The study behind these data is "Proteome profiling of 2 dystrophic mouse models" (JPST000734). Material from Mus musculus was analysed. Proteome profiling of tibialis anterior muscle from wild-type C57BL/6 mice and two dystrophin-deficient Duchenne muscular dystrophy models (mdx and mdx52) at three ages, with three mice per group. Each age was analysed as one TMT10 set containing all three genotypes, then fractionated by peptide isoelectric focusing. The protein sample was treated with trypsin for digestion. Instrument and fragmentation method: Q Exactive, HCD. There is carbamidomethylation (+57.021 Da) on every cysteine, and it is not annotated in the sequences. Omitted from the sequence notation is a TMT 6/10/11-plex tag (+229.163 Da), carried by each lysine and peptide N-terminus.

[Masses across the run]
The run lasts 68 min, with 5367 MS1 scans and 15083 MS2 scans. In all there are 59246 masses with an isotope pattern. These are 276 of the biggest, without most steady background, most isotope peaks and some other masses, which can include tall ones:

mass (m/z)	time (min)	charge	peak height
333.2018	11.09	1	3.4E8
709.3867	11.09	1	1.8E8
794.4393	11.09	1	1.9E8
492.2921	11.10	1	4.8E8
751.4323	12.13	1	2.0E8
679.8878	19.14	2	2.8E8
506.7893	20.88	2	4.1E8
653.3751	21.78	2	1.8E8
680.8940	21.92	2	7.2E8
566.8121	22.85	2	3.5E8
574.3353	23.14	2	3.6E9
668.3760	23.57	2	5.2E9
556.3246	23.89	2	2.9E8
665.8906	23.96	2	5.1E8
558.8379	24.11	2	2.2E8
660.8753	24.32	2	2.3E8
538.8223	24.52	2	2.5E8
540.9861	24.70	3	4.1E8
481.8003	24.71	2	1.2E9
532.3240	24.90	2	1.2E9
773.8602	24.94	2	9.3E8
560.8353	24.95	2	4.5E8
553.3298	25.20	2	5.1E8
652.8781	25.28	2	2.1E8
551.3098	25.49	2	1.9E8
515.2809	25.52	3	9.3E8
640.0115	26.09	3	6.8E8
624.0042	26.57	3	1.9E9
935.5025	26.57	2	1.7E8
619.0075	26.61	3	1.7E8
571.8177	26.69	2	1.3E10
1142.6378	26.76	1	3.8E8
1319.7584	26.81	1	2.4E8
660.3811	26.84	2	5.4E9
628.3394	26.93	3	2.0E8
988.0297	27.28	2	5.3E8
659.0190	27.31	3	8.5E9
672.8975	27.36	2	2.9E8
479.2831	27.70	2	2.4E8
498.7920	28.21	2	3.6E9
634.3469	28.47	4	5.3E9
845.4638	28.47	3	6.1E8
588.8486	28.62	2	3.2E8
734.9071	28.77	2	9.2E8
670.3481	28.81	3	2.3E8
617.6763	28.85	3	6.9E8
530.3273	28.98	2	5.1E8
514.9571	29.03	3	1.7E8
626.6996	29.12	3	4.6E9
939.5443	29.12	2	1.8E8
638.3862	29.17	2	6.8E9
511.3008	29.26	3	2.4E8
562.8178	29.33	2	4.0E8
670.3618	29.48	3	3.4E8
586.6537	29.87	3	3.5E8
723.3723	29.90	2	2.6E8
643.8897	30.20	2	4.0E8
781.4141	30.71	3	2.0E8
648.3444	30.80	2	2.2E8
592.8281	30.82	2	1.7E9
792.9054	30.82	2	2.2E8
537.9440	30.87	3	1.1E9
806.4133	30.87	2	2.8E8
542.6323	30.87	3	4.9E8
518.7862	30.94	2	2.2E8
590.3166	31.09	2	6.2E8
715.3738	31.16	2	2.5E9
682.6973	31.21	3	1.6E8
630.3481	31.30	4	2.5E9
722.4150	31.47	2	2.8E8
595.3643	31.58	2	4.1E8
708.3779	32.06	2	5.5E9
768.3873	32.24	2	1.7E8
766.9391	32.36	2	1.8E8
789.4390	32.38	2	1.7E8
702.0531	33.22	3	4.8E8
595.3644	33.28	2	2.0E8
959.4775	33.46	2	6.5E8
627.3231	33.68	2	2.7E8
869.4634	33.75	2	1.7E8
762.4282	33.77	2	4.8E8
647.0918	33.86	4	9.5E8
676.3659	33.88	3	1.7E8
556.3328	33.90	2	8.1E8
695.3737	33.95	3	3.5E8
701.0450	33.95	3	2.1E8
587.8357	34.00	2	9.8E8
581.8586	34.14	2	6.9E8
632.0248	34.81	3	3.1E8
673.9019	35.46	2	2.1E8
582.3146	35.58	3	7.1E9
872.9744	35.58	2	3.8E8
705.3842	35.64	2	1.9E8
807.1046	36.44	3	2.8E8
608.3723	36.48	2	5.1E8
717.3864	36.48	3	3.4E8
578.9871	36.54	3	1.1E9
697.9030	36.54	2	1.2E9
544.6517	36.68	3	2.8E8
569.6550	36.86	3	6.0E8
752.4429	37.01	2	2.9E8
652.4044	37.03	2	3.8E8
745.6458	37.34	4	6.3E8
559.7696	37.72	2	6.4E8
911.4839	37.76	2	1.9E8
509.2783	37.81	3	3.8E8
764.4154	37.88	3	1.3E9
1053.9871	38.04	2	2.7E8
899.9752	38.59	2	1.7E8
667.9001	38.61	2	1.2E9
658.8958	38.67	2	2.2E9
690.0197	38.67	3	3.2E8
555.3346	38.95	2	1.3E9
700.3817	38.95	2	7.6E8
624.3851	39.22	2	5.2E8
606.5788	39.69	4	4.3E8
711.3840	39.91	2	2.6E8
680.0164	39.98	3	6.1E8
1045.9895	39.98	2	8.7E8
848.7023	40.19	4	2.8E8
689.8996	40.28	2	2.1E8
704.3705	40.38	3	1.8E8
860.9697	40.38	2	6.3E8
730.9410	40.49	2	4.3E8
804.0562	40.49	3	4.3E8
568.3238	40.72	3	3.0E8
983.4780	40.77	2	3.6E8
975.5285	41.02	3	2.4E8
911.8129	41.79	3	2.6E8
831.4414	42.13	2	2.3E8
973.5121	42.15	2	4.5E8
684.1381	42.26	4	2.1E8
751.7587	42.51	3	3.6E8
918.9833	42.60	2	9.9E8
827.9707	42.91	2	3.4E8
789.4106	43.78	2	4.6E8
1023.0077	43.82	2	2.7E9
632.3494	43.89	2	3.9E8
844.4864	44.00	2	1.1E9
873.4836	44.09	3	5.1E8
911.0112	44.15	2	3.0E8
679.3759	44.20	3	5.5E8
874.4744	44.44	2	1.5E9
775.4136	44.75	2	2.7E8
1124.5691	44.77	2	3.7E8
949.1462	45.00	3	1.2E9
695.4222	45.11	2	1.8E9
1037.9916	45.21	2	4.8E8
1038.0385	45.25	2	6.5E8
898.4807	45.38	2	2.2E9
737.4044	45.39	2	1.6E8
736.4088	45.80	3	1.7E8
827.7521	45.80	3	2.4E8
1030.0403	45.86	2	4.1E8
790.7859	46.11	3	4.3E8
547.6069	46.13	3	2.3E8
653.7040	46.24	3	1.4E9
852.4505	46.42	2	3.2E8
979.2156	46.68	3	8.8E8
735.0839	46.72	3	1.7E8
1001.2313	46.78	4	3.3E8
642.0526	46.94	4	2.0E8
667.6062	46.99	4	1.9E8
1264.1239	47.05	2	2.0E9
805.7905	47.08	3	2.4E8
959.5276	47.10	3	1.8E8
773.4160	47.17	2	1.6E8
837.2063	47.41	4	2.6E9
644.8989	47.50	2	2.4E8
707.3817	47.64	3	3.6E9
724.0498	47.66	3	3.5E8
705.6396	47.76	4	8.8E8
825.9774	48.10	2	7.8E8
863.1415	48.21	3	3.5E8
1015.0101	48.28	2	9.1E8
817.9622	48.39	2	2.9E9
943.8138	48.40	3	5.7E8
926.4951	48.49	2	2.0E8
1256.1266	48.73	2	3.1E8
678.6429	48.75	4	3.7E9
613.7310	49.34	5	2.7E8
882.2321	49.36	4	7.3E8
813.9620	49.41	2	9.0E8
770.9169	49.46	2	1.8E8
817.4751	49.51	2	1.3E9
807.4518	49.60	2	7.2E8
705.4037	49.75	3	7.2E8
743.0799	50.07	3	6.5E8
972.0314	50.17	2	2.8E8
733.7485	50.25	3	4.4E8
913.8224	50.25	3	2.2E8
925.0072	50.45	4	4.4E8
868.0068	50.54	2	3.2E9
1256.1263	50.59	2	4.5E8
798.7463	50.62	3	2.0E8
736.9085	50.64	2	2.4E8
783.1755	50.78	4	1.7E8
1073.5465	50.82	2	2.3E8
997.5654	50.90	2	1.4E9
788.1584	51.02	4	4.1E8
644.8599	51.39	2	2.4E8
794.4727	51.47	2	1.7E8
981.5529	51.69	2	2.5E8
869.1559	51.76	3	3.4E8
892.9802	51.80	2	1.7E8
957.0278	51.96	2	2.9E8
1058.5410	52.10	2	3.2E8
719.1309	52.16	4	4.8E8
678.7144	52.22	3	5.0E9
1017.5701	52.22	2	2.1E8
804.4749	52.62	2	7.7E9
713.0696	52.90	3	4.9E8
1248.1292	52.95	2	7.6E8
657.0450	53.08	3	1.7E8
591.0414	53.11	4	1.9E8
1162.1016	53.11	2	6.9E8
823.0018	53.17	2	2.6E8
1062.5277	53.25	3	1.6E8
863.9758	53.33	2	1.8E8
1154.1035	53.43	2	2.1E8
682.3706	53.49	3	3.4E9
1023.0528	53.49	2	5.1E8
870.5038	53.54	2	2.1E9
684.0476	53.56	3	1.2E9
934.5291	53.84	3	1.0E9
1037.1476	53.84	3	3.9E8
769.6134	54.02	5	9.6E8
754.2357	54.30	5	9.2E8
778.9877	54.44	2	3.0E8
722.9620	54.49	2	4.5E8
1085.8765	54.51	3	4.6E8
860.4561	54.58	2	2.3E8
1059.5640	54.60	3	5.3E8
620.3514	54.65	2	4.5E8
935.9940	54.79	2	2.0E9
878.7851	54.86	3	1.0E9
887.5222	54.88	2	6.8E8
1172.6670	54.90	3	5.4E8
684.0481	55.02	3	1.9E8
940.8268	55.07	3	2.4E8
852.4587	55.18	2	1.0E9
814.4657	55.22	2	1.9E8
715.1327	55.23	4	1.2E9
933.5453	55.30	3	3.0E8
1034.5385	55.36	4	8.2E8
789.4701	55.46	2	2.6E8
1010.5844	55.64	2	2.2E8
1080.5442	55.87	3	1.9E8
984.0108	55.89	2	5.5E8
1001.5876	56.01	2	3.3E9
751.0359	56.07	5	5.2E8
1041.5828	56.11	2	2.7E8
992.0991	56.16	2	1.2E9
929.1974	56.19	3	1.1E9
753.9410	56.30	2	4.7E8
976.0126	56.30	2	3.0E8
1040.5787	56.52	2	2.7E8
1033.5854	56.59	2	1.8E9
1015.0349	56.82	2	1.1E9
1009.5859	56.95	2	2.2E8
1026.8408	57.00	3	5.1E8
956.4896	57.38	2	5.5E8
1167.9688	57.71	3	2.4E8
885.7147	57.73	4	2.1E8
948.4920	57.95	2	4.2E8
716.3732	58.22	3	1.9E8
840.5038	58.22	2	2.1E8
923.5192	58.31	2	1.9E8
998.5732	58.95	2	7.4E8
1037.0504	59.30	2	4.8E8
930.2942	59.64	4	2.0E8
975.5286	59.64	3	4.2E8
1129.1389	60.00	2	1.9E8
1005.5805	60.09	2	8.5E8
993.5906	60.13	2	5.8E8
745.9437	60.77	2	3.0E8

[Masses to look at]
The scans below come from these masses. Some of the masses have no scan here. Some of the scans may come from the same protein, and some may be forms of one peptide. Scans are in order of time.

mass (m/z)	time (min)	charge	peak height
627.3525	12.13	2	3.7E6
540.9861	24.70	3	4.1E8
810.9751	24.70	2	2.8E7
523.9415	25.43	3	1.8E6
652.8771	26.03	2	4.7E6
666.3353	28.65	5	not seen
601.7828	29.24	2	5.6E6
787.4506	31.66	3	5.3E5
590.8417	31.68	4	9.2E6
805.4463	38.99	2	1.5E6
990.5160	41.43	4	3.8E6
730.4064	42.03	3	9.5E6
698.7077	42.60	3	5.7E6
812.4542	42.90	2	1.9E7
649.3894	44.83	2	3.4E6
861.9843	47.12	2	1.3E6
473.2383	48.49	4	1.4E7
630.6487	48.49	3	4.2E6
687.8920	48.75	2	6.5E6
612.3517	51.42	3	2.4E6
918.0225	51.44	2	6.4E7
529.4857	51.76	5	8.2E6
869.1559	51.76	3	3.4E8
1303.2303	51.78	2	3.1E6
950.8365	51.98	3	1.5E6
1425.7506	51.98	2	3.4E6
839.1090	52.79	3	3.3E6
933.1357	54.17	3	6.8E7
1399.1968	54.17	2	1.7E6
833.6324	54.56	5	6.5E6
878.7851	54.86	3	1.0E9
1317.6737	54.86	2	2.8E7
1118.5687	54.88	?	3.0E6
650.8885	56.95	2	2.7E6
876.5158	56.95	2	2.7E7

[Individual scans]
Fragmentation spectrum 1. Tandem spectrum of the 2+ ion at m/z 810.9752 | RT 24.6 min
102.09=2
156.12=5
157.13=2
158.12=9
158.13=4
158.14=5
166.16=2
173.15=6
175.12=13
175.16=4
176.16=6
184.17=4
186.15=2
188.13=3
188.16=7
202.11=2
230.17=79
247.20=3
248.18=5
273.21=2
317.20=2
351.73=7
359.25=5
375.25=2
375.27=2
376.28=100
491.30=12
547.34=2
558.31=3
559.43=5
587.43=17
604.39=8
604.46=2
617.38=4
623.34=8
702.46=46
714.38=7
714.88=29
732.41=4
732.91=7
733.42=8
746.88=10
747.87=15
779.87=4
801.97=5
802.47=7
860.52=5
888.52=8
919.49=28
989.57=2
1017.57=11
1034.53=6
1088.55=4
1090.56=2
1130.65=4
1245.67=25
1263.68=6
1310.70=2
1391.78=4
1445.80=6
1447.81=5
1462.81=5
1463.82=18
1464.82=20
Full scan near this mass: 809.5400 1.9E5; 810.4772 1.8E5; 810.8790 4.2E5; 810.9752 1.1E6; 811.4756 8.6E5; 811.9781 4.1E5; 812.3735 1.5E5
Ion assignments: 230.17 (tag ion), 359.25 (y1-NH3), 376.28 (y1), 491.30 (y2), 559.43 (a1), 587.43 (b1), 604.39 (y3), 623.34 (b7++), 702.46 (b2), 733.42 (y4), 801.97 (precursor-H2O++), 802.47 (precursor-NH3++), 860.52 (a4), 888.52 (b4), 919.49 (y6), 989.57 (a5), 1017.57 (b5), 1034.53 (y7), 1130.65 (b6), 1245.67 (b7)
Peptide: KDGEEIDK (almost certain)
Protein: Myosin-binding protein C, slow-type (Mybpc1, Q6P6L5)

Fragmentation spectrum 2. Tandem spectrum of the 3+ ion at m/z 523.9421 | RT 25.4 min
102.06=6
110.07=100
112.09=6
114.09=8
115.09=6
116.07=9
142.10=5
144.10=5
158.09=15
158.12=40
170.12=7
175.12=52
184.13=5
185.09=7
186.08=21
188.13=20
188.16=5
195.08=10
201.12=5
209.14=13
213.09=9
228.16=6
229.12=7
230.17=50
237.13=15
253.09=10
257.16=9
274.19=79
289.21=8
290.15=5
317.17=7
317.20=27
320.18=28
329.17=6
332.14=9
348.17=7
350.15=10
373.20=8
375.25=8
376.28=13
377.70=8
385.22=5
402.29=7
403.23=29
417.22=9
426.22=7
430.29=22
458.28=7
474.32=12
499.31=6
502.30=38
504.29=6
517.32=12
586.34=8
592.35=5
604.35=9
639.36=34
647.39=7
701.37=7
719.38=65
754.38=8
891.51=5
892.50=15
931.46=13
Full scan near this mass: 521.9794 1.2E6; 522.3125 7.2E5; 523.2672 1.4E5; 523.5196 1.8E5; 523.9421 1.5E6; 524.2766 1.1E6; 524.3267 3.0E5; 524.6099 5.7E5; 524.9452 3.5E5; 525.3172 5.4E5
Ion assignments: 102.06 (imm E), 110.07 (imm H), 112.09 (imm R-NH3), 158.09 (y1-NH3), 175.12 (y1), 185.09 (int DP-CO), 201.12 (int LS), 209.14 (int HV-CO), 213.09 (int DP), 229.12 (int VE), 230.17 (tag ion), 237.13 (int HV), 253.09 (int DH), 257.16 (y2-NH3), 274.19 (y2), 289.21 (a1), 317.20 (b1), 320.18 (y5++), 350.15 (int PDH), 377.70 (y6++), 385.22 (y3-H2O), 402.29 (a2), 403.23 (y3), 417.22 (y7-H2O++), 426.22 (y7++), 430.29 (b2), 499.31 (b3-H2O), 502.30 (y4), 517.32 (b3), 586.34 (b4-H2O), 604.35 (b4), 639.36 (y5), 701.37 (b5-H2O), 719.38 (b5), 754.38 (y6), 931.46 (b7)
Peptide: SLSSDPDHVEVR (almost certain)
Protein: Zinc finger FYVE domain-containing protein 26 (Zfyve26, Q5DU37)

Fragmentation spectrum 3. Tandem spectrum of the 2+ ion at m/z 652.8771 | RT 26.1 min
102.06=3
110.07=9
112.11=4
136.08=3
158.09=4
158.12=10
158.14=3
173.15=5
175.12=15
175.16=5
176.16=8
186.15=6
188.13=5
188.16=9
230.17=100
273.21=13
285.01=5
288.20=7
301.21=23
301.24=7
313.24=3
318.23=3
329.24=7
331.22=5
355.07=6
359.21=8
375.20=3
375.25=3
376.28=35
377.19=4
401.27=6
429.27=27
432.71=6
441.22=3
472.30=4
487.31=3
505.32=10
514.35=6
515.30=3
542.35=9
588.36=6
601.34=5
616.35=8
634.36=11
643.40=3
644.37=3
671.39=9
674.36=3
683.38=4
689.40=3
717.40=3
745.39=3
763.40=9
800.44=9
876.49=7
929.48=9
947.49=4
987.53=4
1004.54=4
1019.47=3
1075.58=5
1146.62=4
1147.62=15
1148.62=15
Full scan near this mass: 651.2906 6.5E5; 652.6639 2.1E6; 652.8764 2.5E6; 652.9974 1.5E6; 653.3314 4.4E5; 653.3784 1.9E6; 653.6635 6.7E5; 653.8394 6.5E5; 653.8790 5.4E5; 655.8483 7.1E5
Ion assignments: 102.06 (imm E), 230.17 (tag ion), 273.21 (a1), 301.21 (b1), 376.28 (y1), 401.27 (a2), 429.27 (b2), 487.31 (y2-H2O), 505.32 (y2), 514.35 (a3), 542.35 (b3), 616.35 (y3-H2O), 634.36 (y3), 643.40 (a4), 644.37 (precursor-NH3++), 671.39 (b4), 745.39 (y4-H2O), 763.40 (y4), 800.44 (b5), 876.49 (y5), 929.48 (b6), 987.53 (y6-NH3), 1004.54 (y6)
Peptide: AQIEEEK (highly likely); AQLEEEK (less likely)
The I/L forms fit the peaks equally well.
Protein: N-alpha-acetyltransferase 15, NatA auxiliary subunit (Naa15, Q80UM3) (or a close relative)

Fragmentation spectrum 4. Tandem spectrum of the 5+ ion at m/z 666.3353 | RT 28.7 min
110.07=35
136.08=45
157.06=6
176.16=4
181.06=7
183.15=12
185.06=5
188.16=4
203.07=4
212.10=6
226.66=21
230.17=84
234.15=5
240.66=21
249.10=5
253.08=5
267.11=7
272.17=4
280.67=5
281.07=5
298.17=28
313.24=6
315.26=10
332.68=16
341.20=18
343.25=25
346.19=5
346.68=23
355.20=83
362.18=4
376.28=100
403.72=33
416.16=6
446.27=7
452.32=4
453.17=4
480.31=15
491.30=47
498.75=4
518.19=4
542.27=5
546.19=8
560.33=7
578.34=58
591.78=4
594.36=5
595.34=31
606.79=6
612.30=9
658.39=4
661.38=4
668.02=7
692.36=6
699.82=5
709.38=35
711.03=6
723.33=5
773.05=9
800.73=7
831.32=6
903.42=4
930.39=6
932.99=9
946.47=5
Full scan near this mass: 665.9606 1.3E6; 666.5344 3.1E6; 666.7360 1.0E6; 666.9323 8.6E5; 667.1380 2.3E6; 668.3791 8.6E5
Ion assignments: 110.07 (imm H), 185.06 (int SD-H2O), 203.07 (int SD), 212.10 (int NP), 230.17 (tag ion), 240.66 (b2++), 249.10 (int EH-H2O), 267.11 (int EH), 280.67 (y3-H2O++), 298.17 (b3++), 315.26 (a1), 343.25 (b1), 346.19 (b4-H2O++), 346.68 (b4-NH3++), 355.20 (b4++), 376.28 (y1), 403.72 (b5++), 452.32 (a2), 453.17 (int HEAD), 480.31 (b2), 491.30 (y2), 560.33 (y3-H2O), 578.34 (y3), 595.34 (b3), 661.38 (y4-CH4SO), 668.02 (b13+++), 692.36 (b4-NH3), 709.38 (b4), 711.03 (b14+++), 723.33 (y11-H2O++), 773.05 (b16+++), 932.99 (b12++)
Peptide: LHDNPLTDENKEHEADTANM[Oxidation]SDK (almost certain)
Protein: N-alpha-acetyltransferase 15, NatA auxiliary subunit (Naa15, Q80UM3)

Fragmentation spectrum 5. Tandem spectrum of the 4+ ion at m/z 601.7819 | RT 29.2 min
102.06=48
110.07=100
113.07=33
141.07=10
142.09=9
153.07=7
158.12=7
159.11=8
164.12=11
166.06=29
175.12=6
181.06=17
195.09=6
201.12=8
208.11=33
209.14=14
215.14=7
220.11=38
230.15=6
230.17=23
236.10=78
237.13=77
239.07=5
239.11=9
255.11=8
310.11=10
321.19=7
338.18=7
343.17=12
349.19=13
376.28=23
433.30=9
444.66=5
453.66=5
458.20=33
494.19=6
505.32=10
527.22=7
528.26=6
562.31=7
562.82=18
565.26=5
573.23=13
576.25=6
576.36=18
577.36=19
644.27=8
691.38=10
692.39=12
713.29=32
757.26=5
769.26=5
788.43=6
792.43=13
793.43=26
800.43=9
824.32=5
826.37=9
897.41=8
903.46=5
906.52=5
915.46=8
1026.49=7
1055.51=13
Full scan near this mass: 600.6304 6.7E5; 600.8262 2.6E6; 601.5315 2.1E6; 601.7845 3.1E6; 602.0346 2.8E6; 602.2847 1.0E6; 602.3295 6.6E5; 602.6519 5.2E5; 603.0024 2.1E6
Ion assignments: no assignments
Peptide: none found

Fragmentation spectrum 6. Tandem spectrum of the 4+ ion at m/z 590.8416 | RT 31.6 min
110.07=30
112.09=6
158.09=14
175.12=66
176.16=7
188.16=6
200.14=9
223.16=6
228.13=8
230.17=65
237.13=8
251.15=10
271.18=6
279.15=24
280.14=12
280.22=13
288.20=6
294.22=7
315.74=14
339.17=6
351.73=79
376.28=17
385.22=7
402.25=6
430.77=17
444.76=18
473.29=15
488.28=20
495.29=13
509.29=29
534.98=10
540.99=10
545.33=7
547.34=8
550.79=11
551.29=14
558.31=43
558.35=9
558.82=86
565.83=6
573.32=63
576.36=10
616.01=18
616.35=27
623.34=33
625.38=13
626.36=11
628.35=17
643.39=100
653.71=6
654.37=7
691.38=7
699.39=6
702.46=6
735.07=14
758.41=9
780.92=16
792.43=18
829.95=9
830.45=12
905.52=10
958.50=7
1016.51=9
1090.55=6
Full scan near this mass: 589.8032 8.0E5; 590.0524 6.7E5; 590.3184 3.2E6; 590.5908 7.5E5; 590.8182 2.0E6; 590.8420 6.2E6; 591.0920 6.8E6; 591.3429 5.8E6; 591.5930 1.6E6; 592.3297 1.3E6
Ion assignments: 112.09 (imm R-NH3), 158.09 (y1-NH3), 175.12 (y1), 200.14 (int IN-CO), 228.13 (int IN), 230.17 (tag ion), 271.18 (y2-NH3), 288.20 (y2), 294.22 (b1++), 351.73 (b2++), 385.22 (y3-NH3), 402.25 (y3), 444.76 (b4++), 473.29 (int DK), 509.29 (b5++), 534.98 (b8+++), 558.35 (y7++), 565.83 (b6++), 573.32 (b9+++), 616.01 (b10+++), 616.35 (b10+++ iso1), 623.34 (b7++), 626.36 (y5-NH3), 643.39 (y5), 653.71 (b11+++), 702.46 (b2), 758.41 (y6), 792.43 (y11-H2O++), 829.95 (y12++), 830.45 (y12++ iso1)
Peptide: KDGEEIDKN[Deamidated]QINIR (almost certain)
Protein: Myosin-binding protein C, slow-type (Mybpc1, Q6P6L5)

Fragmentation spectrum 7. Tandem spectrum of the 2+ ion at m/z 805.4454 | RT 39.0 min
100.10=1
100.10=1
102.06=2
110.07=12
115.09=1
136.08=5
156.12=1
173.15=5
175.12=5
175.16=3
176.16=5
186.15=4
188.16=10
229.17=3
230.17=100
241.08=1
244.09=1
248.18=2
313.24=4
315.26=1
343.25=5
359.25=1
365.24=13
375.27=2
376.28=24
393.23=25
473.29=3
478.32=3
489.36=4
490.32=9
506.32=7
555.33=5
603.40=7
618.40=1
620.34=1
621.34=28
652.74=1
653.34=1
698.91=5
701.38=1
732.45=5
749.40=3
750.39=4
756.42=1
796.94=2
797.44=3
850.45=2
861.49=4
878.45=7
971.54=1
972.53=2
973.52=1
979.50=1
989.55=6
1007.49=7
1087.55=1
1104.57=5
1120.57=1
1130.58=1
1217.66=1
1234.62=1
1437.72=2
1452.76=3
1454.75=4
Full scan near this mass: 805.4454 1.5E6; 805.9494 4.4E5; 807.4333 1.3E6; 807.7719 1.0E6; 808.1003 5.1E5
Ion assignments: 102.06 (imm E), 136.08 (imm Y), 230.17 (tag ion), 244.09 (int DQ), 359.25 (y1-NH3), 365.24 (a1), 376.28 (y1), 393.23 (b1), 473.29 (y2-NH3), 478.32 (a2), 490.32 (y2), 506.32 (b2), 603.40 (y3), 621.34 (b3), 732.45 (y4), 749.40 (b4), 796.94 (precursor-NH3++), 850.45 (a5), 861.49 (y5), 878.45 (b5), 971.54 (y6-H2O), 979.50 (a6), 989.55 (y6), 1007.49 (b6), 1087.55 (y7-NH3), 1104.57 (y7), 1120.57 (b7), 1217.66 (y8), 1234.62 (b8)
Peptide: YIDQEELNK (almost certain)
Protein: Heat shock protein HSP 90-beta (Hsp90ab1, P11499) (or a close relative)

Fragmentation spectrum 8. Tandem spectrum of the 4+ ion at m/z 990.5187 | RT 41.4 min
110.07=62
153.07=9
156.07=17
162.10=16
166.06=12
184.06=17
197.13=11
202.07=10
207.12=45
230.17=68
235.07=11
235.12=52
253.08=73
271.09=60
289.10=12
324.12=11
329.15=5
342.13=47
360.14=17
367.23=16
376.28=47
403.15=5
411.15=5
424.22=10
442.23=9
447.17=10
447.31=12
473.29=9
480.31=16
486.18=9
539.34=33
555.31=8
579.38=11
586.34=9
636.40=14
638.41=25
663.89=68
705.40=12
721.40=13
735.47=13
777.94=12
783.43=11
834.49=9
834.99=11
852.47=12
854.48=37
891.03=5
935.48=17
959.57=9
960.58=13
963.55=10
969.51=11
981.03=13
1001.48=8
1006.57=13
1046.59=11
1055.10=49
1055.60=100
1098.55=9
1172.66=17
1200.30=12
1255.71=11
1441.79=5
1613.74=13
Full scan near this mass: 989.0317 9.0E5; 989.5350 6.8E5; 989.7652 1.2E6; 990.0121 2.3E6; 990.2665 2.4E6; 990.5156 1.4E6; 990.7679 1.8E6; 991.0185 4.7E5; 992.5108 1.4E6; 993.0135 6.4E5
Ion assignments: no assignments
Peptide: unassigned

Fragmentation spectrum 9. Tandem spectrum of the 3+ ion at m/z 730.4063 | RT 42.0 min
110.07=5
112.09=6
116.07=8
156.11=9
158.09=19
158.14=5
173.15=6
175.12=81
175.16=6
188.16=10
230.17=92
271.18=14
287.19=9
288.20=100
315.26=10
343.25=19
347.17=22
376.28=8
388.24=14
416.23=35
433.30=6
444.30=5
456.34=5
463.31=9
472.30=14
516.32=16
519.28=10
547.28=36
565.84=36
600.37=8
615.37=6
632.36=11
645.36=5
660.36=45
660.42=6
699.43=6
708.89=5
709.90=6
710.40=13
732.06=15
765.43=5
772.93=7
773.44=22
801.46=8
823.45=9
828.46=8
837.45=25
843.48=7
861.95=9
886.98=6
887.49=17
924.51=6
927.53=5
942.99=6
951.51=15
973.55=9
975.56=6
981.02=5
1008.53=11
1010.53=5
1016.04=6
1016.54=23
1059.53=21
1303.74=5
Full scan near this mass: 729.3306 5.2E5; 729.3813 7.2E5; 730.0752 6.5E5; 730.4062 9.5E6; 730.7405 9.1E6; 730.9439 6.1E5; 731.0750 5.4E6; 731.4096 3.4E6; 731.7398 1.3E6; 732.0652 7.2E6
Ion assignments: 112.09 (imm R-NH3), 158.09 (y1-NH3), 175.12 (y1), 230.17 (tag ion), 271.18 (y2-NH3), 287.19 (b1), 288.20 (y2), 388.24 (a2), 416.23 (b2), 516.32 (y4), 519.28 (a3), 547.28 (b3), 565.84 (y7++), 615.37 (int KQE), 632.36 (a4), 645.36 (y5), 660.36 (b4), 708.89 (b9++), 765.43 (y11++), 772.93 (b10++), 773.44 (b5), 837.45 (b11++), 886.98 (b12++), 887.49 (b6), 942.99 (b13-NH3++), 951.51 (b13++), 1059.53 (b8)
Peptide: GEMLLNGDKQEVEIR (almost certain)
Protein: Queuosine 5'-phosphate N-glycosylase/hydrolase (QNG1, G3X8U3)

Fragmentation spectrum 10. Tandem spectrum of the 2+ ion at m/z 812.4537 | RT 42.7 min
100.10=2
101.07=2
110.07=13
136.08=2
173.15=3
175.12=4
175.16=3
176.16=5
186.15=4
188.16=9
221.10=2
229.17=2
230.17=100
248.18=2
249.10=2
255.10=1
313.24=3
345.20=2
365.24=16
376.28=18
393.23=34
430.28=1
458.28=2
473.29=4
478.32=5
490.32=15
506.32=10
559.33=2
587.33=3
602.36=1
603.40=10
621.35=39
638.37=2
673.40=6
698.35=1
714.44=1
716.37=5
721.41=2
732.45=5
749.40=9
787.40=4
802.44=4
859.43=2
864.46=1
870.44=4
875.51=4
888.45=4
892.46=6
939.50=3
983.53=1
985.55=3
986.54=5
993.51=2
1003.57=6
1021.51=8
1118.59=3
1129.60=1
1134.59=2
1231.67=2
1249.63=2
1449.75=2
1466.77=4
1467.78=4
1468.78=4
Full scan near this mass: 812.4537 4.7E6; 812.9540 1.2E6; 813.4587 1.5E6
Compared with scan 7, this peptide measures about 14.02 Da heavier. Shared peaks include scan 7's b1, b2, b3, b4, y1, y2, y3 and y4. Moved by the same mass: scan 7's b5 to 892.46, b6 to 1021.51, b7 to 1134.59, y5 to 875.51, y6 to 1003.57.
Ion assignments: 101.07 (imm Q), 136.08 (imm Y), 230.17 (tag ion), 365.24 (a1), 376.28 (y1), 393.23 (b1), 473.29 (y2-NH3), 478.32 (a2), 490.32 (y2), 506.32 (b2), 603.40 (y3), 621.35 (b3), 714.44 (y4-H2O), 721.41 (a4), 732.45 (y4), 749.40 (b4), 864.46 (a5), 875.51 (y5), 892.46 (b5), 985.55 (y6-H2O), 986.54 (y6-NH3), 993.51 (a6), 1003.57 (y6), 1021.51 (b6), 1118.59 (y7), 1134.59 (b7), 1231.67 (y8)
Peptide: YIDQE[Methyl]ELNK (highly likely)
Protein: Heat shock protein HSP 90-beta (Hsp90ab1, P11499) (or a close relative)

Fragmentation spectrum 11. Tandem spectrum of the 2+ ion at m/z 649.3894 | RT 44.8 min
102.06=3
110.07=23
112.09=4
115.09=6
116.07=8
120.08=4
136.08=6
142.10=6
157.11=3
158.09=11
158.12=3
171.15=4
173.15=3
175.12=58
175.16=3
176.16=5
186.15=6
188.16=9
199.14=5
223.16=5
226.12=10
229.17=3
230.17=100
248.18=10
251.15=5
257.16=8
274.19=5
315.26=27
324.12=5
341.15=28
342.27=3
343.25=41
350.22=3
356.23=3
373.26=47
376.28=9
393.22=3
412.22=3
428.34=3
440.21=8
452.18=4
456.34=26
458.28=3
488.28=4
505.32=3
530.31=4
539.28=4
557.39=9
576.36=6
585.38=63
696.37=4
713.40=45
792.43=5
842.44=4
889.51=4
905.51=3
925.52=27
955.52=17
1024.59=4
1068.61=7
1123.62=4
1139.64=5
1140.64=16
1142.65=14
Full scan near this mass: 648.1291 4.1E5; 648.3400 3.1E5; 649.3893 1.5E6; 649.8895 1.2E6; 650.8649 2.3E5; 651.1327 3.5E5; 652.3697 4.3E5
Ion assignments: 102.06 (imm E), 112.09 (imm R-NH3), 157.11 (y1-H2O), 158.09 (y1-NH3), 171.15 (int VV-CO), 175.12 (y1), 199.14 (int VV), 226.12 (int PQ), 230.17 (tag ion), 257.16 (y2-NH3), 274.19 (y2), 315.26 (a1), 341.15 (int PQD), 343.25 (b1), 356.23 (y3-NH3), 373.26 (y3), 428.34 (a2), 440.21 (int PQDV), 456.34 (b2), 488.28 (y4), 539.28 (int PQDVV), 557.39 (a3), 585.38 (b3), 696.37 (y6-NH3), 713.40 (y6), 842.44 (y7), 925.52 (b6), 955.52 (y8), 1024.59 (b7)
Peptide: ILEPQDVVR (almost certain)
Protein: UbiA prenyltransferase domain-containing protein 1 (Ubiad1, Q9DC60)

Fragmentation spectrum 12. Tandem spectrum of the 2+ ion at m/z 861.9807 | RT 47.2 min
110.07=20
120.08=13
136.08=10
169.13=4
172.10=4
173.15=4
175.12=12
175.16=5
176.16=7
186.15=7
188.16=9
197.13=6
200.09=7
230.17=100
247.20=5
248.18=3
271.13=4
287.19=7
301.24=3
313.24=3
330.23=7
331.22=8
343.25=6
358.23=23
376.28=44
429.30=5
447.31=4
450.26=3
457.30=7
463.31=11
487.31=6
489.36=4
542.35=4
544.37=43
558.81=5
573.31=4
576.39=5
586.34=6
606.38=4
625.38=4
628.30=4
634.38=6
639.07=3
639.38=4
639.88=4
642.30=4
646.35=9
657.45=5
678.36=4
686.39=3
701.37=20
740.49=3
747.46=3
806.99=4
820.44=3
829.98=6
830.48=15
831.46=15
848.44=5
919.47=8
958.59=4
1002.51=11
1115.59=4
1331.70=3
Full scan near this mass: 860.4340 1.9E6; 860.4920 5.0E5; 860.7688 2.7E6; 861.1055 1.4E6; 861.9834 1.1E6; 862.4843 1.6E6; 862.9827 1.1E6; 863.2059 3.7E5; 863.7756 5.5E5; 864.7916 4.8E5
Ion assignments: 120.08 (imm F), 230.17 (tag ion), 330.23 (a1), 358.23 (b1), 376.28 (y1), 429.30 (a2), 447.31 (y2), 457.30 (b2), 544.37 (y3), 586.34 (b3), 657.45 (y4), 701.37 (b4), 740.49 (y5-CH4SO), 820.44 (a5), 829.98 (precursor-CH4SO++), 848.44 (b5), 919.47 (b6), 958.59 (y7-CH4SO), 1002.51 (b7-CH4SO), 1115.59 (b8-CH4SO)
Peptide: QVEDFAM[Oxidation]IPAK (almost certain)
Protein: DNA-directed RNA polymerase III subunit RPC3 (Polr3c, Q9D483)

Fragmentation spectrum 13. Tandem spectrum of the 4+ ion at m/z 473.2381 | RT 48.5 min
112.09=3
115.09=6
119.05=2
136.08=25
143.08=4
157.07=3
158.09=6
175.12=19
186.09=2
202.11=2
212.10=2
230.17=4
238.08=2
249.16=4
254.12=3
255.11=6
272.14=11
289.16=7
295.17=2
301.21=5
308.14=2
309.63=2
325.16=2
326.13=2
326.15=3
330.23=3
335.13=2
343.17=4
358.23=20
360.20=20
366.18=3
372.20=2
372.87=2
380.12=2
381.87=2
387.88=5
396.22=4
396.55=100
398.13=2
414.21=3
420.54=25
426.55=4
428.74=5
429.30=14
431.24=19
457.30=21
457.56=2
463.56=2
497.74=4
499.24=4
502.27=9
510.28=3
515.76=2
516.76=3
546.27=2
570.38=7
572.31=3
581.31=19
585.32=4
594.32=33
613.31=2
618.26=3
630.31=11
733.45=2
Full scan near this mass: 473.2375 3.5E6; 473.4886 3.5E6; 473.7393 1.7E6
Ion assignments: 112.09 (imm R-NH3), 136.08 (imm Y), 158.09 (y1-NH3), 175.12 (y1), 230.17 (tag ion), 272.14 (y2-NH3), 289.16 (y2), 301.21 (b1), 326.13 (y6-H2O++), 330.23 (a2), 335.13 (y6++), 343.17 (y3-NH3), 358.23 (b2), 360.20 (y3), 414.21 (y4-NH3), 429.30 (a3), 431.24 (y4), 457.30 (b3), 502.27 (y5), 570.38 (b4), 733.45 (b5)
Peptide: AGVIYIYPDEAAANR plus a calcium ion in place of two protons (+37.947 Da), site not determined (highly likely)
Protein: AMP deaminase 1 (Ampd1, Q3V1D3)

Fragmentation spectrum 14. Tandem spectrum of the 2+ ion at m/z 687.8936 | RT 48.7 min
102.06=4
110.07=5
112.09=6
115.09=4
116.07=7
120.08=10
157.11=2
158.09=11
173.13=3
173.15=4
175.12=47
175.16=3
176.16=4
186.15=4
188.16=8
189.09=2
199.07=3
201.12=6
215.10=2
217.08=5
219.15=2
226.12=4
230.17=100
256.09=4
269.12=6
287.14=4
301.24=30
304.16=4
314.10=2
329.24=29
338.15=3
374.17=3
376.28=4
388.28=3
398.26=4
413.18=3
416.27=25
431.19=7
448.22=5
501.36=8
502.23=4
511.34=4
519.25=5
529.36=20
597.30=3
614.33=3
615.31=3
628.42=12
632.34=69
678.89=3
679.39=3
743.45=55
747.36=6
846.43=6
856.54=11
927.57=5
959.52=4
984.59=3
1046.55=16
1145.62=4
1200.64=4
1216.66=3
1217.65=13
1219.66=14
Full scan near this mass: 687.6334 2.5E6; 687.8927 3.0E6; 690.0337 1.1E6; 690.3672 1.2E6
Ion assignments: 102.06 (imm E), 112.09 (imm R-NH3), 157.11 (y1-H2O), 158.09 (y1-NH3), 173.13 (int SL-CO), 175.12 (y1), 189.09 (int SE-CO), 199.07 (int SE-H2O), 201.12 (int SL), 215.10 (int VD), 217.08 (int SE), 230.17 (tag ion), 287.14 (y2-NH3), 301.24 (a1), 304.16 (y2), 329.24 (b1), 374.17 (y3-NH3), 388.28 (a2), 398.26 (b2-H2O), 416.27 (b2), 431.19 (y4-NH3), 448.22 (y4), 501.36 (a3), 502.23 (y5-NH3), 511.34 (b3-H2O), 519.25 (y5), 529.36 (b3), 614.33 (y6-H2O), 615.31 (y6-NH3), 628.42 (b4), 632.34 (y6), 678.89 (precursor-H2O++), 679.39 (precursor-H2O++ iso1), 743.45 (b5), 747.36 (y7), 846.43 (y8), 856.54 (b6), 927.57 (b7), 959.52 (y9), 984.59 (b8), 1046.55 (y10)
Peptide: VSLVDLAGSER (almost certain)
Protein: Kinesin-like protein KIF13A (Kif13a, Q9EQW7)

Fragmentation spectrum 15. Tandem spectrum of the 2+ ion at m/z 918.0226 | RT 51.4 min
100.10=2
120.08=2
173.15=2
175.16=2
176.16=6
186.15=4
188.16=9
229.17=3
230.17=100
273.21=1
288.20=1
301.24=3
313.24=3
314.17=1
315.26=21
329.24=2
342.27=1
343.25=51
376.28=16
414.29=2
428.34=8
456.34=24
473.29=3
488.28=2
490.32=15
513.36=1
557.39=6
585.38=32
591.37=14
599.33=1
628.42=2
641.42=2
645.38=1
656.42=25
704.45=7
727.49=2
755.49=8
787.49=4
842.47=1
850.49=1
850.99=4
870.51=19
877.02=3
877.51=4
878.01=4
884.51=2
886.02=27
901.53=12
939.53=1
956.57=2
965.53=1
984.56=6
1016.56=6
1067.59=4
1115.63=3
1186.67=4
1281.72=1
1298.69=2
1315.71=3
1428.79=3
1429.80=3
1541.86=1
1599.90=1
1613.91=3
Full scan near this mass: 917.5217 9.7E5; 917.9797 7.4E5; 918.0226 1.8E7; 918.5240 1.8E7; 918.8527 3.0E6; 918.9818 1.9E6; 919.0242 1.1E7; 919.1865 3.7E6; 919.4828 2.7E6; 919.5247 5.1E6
Ion assignments: 230.17 (tag ion), 314.17 (int IEA), 315.26 (a1), 343.25 (b1), 376.28 (y1), 428.34 (a2), 456.34 (b2), 473.29 (y2-NH3), 490.32 (y2), 557.39 (a3), 585.38 (b3), 591.37 (y3), 628.42 (a4), 656.42 (b4), 704.45 (y4), 727.49 (a5), 755.49 (b5), 787.49 (y5-CH4SO), 870.51 (b6), 886.02 (precursor-CH4SO++), 901.53 (y6-CH4SO), 956.57 (a7), 965.53 (y6), 984.56 (b7), 1016.56 (y7-CH4SO), 1067.59 (b8-CH4SO), 1115.63 (y8-CH4SO), 1186.67 (y9-CH4SO), 1281.72 (b10-CH4SO), 1315.71 (y10-CH4SO), 1428.79 (y11-CH4SO), 1429.80 (y11-CH4SO iso1)
Peptide: LIEAVDNM[Oxidation]LTNK (almost certain)
Protein: EH domain-containing protein 4 (Ehd4, Q9EQP2)

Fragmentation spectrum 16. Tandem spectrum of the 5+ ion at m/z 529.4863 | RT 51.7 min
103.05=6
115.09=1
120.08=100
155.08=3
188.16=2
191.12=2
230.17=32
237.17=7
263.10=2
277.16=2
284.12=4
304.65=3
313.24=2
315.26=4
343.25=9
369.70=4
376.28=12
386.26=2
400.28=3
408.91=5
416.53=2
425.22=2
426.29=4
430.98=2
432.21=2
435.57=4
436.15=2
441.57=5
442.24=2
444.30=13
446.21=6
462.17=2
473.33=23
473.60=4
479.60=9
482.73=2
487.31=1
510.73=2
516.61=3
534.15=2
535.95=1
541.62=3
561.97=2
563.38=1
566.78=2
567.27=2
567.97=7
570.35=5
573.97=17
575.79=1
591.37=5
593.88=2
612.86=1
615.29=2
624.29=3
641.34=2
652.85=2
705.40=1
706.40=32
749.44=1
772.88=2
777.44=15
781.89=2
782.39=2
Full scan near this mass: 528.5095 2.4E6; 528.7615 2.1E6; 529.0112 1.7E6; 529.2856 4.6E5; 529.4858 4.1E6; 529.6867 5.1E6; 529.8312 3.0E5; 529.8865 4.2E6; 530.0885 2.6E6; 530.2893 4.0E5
Ion assignments: 120.08 (imm F), 155.08 (int PG), 230.17 (tag ion), 237.17 (y2++), 263.10 (int FD), 284.12 (int PGE), 315.26 (a1), 343.25 (b1), 376.28 (y1), 408.91 (y6+++), 425.22 (y5-H2O++), 426.29 (b2-H2O), 444.30 (b2), 473.33 (y2), 479.60 (y8+++), 541.62 (y10+++), 563.38 (a3), 570.35 (y3-NH3), 573.97 (y11+++), 591.37 (b3), 612.86 (y6++), 706.40 (b4), 749.44 (a5), 777.44 (b5)
Peptide: ITFDAFPGEPDKELNPK with a calcium ion in place of two protons (+37.947 Da) (unlocalised) (highly likely)
Protein: Aminoacyl tRNA synthase complex-interacting multifunctional protein 1 (Aimp1, P31230)

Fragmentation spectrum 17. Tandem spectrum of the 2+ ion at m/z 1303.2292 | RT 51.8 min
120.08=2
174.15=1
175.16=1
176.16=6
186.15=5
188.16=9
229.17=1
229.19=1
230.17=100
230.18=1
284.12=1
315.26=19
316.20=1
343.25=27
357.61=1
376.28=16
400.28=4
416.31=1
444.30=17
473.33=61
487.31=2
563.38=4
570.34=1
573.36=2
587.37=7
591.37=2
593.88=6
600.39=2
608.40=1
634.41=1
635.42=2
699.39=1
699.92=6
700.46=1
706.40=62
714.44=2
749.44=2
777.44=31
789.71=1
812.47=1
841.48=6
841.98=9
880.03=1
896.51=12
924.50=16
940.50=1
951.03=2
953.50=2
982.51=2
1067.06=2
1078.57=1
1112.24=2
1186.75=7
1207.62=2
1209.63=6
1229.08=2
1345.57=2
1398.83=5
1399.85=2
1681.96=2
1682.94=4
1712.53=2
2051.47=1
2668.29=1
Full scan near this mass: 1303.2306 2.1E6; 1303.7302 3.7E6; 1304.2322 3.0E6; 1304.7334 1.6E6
Relative to scan 16, this peptide measures about 37.95 Da lighter. The peaks in common include that scan's b1, b2, b3, b4, b5, y1 and y2.
Ion assignments: 120.08 (imm F), 230.17 (tag ion), 284.12 (int PGE), 315.26 (a1), 343.25 (b1), 376.28 (y1), 416.31 (a2), 444.30 (b2), 473.33 (y2), 487.31 (int KE), 563.38 (a3), 570.34 (y3-NH3), 573.36 (b3-H2O), 587.37 (y3), 591.37 (b3), 600.39 (int KEL), 699.39 (int EPDK), 699.92 (y8++), 700.46 (y4), 706.40 (b4), 714.44 (int KELN), 749.44 (a5), 777.44 (b5), 812.47 (y5-NH3), 841.48 (y11++), 841.98 (y11++ iso1), 896.51 (a6), 924.50 (b6), 953.50 (b13++), 1067.06 (b15++), 1078.57 (b8), 1186.75 (y6), 1207.62 (b9), 1398.83 (y8), 1681.96 (y11)
Peptide: ITFDAFPGEPDKELNPK (almost certain)
Protein: Aminoacyl tRNA synthase complex-interacting multifunctional protein 1 (Aimp1, P31230)

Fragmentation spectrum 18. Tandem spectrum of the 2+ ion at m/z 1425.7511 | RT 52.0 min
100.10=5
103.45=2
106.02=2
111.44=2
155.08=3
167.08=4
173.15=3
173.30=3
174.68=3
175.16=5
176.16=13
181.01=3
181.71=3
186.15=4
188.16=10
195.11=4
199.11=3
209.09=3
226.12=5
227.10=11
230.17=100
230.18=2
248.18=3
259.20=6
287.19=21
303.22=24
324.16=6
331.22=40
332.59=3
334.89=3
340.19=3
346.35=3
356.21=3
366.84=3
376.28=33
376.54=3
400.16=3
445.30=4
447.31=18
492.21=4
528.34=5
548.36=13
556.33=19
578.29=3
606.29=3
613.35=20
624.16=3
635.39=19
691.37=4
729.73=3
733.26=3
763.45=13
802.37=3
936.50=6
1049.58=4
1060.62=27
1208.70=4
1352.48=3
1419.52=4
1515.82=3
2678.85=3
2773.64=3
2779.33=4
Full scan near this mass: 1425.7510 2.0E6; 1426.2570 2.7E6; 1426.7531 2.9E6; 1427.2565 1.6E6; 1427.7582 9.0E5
Ion assignments: 155.08 (int GP), 195.11 (int PP), 199.11 (int PE-CO), 209.09 (int PE-H2O), 226.12 (int PQ), 227.10 (int PE), 230.17 (tag ion), 303.22 (a1), 324.16 (int PPE), 331.22 (b1), 340.19 (int PEI), 376.28 (y1), 447.31 (y2), 492.21 (int DTQF), 528.34 (a3), 548.36 (y3), 556.33 (b3), 606.29 (int PQGPPE), 613.35 (b4), 635.39 (y4), 763.45 (y5), 936.50 (b7), 1049.58 (b8), 1060.62 (y8)
Peptide: TPQGPPEIYSDTQFPSLQSTAK (almost certain)
Protein: Protein CDV3 (Cdv3, Q4VAA2)

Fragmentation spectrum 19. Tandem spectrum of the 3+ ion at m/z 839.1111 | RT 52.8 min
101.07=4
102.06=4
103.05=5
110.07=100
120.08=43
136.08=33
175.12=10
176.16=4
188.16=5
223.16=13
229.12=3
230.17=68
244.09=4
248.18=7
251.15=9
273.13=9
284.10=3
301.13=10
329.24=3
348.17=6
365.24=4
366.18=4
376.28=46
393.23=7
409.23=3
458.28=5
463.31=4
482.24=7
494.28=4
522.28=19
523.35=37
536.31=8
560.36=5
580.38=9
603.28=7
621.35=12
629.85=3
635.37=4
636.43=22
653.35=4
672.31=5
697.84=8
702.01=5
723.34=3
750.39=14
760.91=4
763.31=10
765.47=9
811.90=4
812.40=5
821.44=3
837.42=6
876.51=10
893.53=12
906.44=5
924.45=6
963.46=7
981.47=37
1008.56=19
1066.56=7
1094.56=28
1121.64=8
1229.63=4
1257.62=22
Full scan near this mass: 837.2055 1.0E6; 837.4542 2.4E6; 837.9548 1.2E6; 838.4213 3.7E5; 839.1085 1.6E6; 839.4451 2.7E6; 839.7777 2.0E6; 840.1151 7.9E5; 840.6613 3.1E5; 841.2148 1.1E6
Ion assignments: 101.07 (imm Q), 102.06 (imm E), 110.07 (imm H), 120.08 (imm F), 136.08 (imm Y), 223.16 (int HI-CO), 229.12 (int EV), 230.17 (tag ion), 244.09 (int DQ), 251.15 (int HI), 273.13 (int YH-CO), 301.13 (int YH), 365.24 (a1), 366.18 (int HID), 376.28 (y1), 393.23 (b1), 494.28 (a2), 522.28 (b2), 523.35 (y2), 621.35 (b3), 629.85 (y8++), 636.43 (y3), 697.84 (b10++), 750.39 (b4), 765.47 (y4), 811.90 (b12++), 812.40 (b12++ iso1), 837.42 (b5), 876.51 (y5-NH3), 893.53 (y5), 906.44 (b6-H2O), 924.45 (b6), 963.46 (b7-H2O), 981.47 (b7), 1008.56 (y6), 1066.56 (a8), 1094.56 (b8), 1121.64 (y7), 1229.63 (a9), 1257.62 (b9)
Peptide: YEVESSGLYHIDQEIFK (almost certain)
Protein: Alpha-2,8-sialyltransferase 8E (St8sia5, P70126)

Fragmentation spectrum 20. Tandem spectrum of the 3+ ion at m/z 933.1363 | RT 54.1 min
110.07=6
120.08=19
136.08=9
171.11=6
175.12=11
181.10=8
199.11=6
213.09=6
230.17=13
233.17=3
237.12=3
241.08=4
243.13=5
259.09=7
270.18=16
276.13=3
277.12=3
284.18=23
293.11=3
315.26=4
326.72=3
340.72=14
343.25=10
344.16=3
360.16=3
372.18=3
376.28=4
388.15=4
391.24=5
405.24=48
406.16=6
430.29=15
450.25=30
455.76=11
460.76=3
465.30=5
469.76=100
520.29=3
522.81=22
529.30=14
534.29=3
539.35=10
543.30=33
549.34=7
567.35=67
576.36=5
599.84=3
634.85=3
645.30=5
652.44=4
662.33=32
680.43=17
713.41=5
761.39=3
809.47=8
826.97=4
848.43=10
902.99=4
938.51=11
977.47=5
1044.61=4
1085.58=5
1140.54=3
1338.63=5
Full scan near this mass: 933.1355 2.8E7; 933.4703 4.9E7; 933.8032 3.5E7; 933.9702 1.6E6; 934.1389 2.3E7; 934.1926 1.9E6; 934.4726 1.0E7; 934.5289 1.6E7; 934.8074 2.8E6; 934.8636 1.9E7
Ion assignments: 110.07 (imm H), 120.08 (imm F), 136.08 (imm Y), 171.11 (int PT-CO), 175.12 (y1), 181.10 (int PT-H2O), 199.11 (int PT), 213.09 (int PD), 230.17 (tag ion), 241.08 (int EE-H2O), 243.13 (int IE), 259.09 (int EE), 276.13 (int FQ), 277.12 (int EF), 284.18 (b3++), 293.11 (int YE), 315.26 (a1), 340.72 (b4++), 343.25 (b1), 360.16 (int PDF), 372.18 (int IEE), 388.15 (int EEF-H2O), 405.24 (b5++), 406.16 (int EEF), 430.29 (b2), 450.25 (y3), 460.76 (b6-H2O++), 469.76 (b6++), 534.29 (b7-H2O++), 539.35 (a3), 543.30 (b7++), 549.34 (b3-H2O), 567.35 (b3), 599.84 (b8++), 645.30 (y5-NH3), 652.44 (a4), 662.33 (y5), 680.43 (b4), 761.39 (y6), 809.47 (b5), 848.43 (y7), 938.51 (b6), 977.47 (y8), 1085.58 (b7), 1140.54 (y9), 1338.63 (y11)
Peptide: LSHIEEFISSSPTYESVPDFQR (almost certain)
Protein: AMP deaminase 1 (Ampd1, Q3V1D3)

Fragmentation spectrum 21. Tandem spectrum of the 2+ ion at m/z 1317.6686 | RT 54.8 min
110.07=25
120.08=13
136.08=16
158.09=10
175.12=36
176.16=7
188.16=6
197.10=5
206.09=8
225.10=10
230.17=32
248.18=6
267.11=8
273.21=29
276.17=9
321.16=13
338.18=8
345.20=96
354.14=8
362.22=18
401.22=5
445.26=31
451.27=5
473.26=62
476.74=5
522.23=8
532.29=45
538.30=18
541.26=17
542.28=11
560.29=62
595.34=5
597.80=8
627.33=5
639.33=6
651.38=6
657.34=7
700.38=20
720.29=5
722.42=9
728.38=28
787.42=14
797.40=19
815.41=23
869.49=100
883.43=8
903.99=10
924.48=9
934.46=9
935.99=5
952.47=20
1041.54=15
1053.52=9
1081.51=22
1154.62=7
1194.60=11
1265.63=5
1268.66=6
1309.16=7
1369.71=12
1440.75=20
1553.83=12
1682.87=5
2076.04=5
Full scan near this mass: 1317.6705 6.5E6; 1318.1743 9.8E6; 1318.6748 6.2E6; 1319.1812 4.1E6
Ion assignments: 110.07 (imm H), 120.08 (imm F), 136.08 (imm Y), 158.09 (y1-NH3), 175.12 (y1), 197.10 (int SH-CO), 225.10 (int SH), 230.17 (tag ion), 267.11 (int HE), 321.16 (y2-NH3), 338.18 (y2), 345.20 (b1), 354.14 (int SHE), 445.26 (a2), 451.27 (y3), 473.26 (b2), 522.23 (int PASHE), 532.29 (a3), 538.30 (y4), 542.28 (b3-H2O), 560.29 (b3), 639.33 (b4-H2O), 651.38 (y5), 657.34 (b4), 700.38 (a5), 722.42 (y6), 728.38 (b5), 787.42 (a6), 797.40 (b13++), 815.41 (b6), 869.49 (y7), 883.43 (b15++), 924.48 (a7), 934.46 (b7-H2O), 952.47 (b7), 1041.54 (y9), 1053.52 (a8), 1081.51 (b8), 1154.62 (y10), 1194.60 (b9), 1265.63 (b10), 1268.66 (y11), 1309.16 (precursor-NH3++), 1369.71 (y12), 1440.75 (y13), 1553.83 (y14), 1682.87 (y15)
Peptide: DQSPASHEIATNLGDFAISLYR (almost certain)
Protein: Alpha-1-antitrypsin 1-1 (Serpina1a, P07758) (or a close relative)

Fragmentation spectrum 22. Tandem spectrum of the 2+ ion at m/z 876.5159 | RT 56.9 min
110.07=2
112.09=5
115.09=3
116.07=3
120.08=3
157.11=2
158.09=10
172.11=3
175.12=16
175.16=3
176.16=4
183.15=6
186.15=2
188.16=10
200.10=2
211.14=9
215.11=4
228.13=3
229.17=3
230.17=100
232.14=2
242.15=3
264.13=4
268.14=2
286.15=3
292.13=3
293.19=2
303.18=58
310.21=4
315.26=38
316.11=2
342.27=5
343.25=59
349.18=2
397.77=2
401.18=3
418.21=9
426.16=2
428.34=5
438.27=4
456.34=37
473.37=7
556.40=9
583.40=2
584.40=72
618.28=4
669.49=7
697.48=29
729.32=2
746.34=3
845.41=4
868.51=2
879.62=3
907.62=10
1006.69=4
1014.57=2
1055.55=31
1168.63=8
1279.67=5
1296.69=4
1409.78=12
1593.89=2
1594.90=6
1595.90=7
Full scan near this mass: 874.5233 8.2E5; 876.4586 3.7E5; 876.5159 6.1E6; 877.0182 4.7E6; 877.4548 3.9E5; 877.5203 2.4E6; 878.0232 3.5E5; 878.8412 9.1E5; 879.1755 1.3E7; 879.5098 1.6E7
Ion assignments: 112.09 (imm R-NH3), 157.11 (y1-H2O), 158.09 (y1-NH3), 172.11 (int QA-CO), 175.12 (y1), 183.15 (int LP-CO), 200.10 (int QA), 211.14 (int LP), 215.11 (y2-NH3), 228.13 (int VQ), 230.17 (tag ion), 232.14 (y2), 242.15 (int LQ), 286.15 (y3-NH3), 303.18 (y3), 310.21 (int PLV), 315.26 (a1), 316.11 (int AED), 343.25 (b1), 401.18 (y4-NH3), 418.21 (y4), 428.34 (a2), 438.27 (int PLVQ), 456.34 (b2), 556.40 (a3), 584.40 (b3), 618.28 (y6), 669.49 (a4), 697.48 (b4), 729.32 (y7-NH3), 746.34 (y7), 845.41 (y8), 879.62 (a6), 907.62 (b6), 1006.69 (b7), 1055.55 (y10), 1168.63 (y11), 1279.67 (y12-NH3), 1296.69 (y12), 1409.78 (y13)
Peptide: ILQLPLVQAEDAGR (almost certain)
Protein: Hemicentin-2 (Hmcn2, A2AJ76)

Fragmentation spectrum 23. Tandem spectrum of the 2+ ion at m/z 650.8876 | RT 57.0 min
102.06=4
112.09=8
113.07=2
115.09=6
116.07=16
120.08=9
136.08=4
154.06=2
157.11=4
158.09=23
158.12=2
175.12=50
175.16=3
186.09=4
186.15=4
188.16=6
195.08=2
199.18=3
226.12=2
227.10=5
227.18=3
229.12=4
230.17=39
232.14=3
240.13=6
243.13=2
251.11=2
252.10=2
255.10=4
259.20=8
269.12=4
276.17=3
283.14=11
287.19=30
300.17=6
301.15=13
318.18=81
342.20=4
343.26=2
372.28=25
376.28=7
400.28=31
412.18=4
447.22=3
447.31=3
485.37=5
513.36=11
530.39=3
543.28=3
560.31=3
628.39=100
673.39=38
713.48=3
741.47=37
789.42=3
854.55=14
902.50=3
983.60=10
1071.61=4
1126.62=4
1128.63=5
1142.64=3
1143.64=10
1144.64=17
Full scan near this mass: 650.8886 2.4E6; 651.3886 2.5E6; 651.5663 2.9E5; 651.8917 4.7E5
Ion assignments: 102.06 (imm E), 112.09 (imm R-NH3), 157.11 (y1-H2O), 158.09 (y1-NH3), 175.12 (y1), 199.18 (int II-CO), 227.18 (int II), 229.12 (int ID), 230.17 (tag ion), 243.13 (int IE), 259.20 (a1), 287.19 (b1), 300.17 (y2-H2O), 301.15 (y2-NH3), 318.18 (y2), 342.20 (int IID), 372.28 (a2), 400.28 (b2), 447.22 (y3), 485.37 (a3), 513.36 (b3), 543.28 (y4-NH3), 560.31 (y4), 628.39 (b4), 673.39 (y5), 713.48 (a5), 741.47 (b5), 854.55 (b6), 983.60 (b7)
Peptide: GIIDLIEE[Methyl]R (highly likely)
Protein: Elongation factor G, mitochondrial (Gfm1, Q8K0D5)

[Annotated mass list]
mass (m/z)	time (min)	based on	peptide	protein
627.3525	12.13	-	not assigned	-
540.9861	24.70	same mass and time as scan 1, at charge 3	KDGEEIDK	Mybpc1
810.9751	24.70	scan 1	KDGEEIDK	Mybpc1
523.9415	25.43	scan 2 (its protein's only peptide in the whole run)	SLSSDPDHVEVR	Zfyve26 (rests on one peptide)
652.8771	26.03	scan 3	AQIEEEK	Naa15 (or a close relative)
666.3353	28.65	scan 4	LHDNPLTDENKEHEADTANM[Oxidation]SDK	Naa15
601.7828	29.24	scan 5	not assigned	-
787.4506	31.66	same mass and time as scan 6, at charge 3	KDGEEIDKN[Deamidated]QINIR	Mybpc1
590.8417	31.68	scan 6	KDGEEIDKN[Deamidated]QINIR	Mybpc1
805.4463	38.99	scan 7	YIDQEELNK	Hsp90ab1 (or a close relative)
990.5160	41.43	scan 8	not assigned	-
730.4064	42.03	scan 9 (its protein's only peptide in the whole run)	GEMLLNGDKQEVEIR	QNG1 (rests on one peptide)
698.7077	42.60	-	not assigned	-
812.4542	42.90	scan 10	YIDQE[Methyl]ELNK	Hsp90ab1 (or a close relative)
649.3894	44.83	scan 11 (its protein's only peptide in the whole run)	ILEPQDVVR	Ubiad1 (rests on one peptide)
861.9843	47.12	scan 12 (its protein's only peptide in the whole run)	QVEDFAM[Oxidation]IPAK	Polr3c (rests on one peptide)
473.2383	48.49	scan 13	AGVIYIYPDEAAANR with a calcium ion in place of two protons (+37.947 Da); the site is not settled	Ampd1
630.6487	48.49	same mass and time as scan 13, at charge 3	AGVIYIYPDEAAANR with a calcium ion in place of two protons (+37.947 Da) (unlocalised)	Ampd1
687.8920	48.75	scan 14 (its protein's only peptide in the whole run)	VSLVDLAGSER	Kif13a (rests on one peptide)
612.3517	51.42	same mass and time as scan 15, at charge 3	LIEAVDNM[Oxidation]LTNK	Ehd4
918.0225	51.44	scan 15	LIEAVDNM[Oxidation]LTNK	Ehd4
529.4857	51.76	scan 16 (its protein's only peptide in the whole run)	ITFDAFPGEPDKELNPK, carrying a calcium ion in place of two protons (+37.947 Da) at an undetermined site	Aimp1 (rests on one peptide)
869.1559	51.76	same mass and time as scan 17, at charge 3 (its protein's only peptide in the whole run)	ITFDAFPGEPDKELNPK	Aimp1 (rests on one peptide)
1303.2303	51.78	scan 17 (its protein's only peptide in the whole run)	ITFDAFPGEPDKELNPK	Aimp1 (rests on one peptide)
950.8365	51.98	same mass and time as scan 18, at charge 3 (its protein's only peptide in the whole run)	TPQGPPEIYSDTQFPSLQSTAK	Cdv3 (rests on one peptide)
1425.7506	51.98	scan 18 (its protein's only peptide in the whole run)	TPQGPPEIYSDTQFPSLQSTAK	Cdv3 (rests on one peptide)
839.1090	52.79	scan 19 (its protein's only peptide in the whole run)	YEVESSGLYHIDQEIFK	St8sia5 (rests on one peptide)
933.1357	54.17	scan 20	LSHIEEFISSSPTYESVPDFQR	Ampd1
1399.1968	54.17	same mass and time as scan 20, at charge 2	LSHIEEFISSSPTYESVPDFQR	Ampd1
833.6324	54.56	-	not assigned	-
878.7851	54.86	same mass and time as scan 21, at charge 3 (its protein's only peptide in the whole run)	DQSPASHEIATNLGDFAISLYR	Serpina1a (or a close relative) (rests on one peptide)
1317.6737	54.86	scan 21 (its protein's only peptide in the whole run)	DQSPASHEIATNLGDFAISLYR	Serpina1a (or a close relative) (rests on one peptide)
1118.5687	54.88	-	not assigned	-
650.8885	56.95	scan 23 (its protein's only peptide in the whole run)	GIIDLIEE[Methyl]R	Gfm1 (rests on one peptide)
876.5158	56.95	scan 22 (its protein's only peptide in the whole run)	ILQLPLVQAEDAGR	Hmcn2 (rests on one peptide)

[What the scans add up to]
- Scans 1 and 6: 2 peptides of Myosin-binding protein C, slow-type (Mybpc1, Q6P6L5). These scans cover residues 858-871 of its 1124 residues.
- Scans 3 and 4: 2 peptides of N-alpha-acetyltransferase 15, NatA auxiliary subunit (Naa15, Q80UM3). These scans cover residues 568-590 and 606-612 of its 865 residues. 1 of the peptides could also come from a close relative.
- Scans 13 and 20: 2 peptides of AMP deaminase 1 (Ampd1, Q3V1D3). These scans cover residues 94-115 and 210-224 of its 745 residues.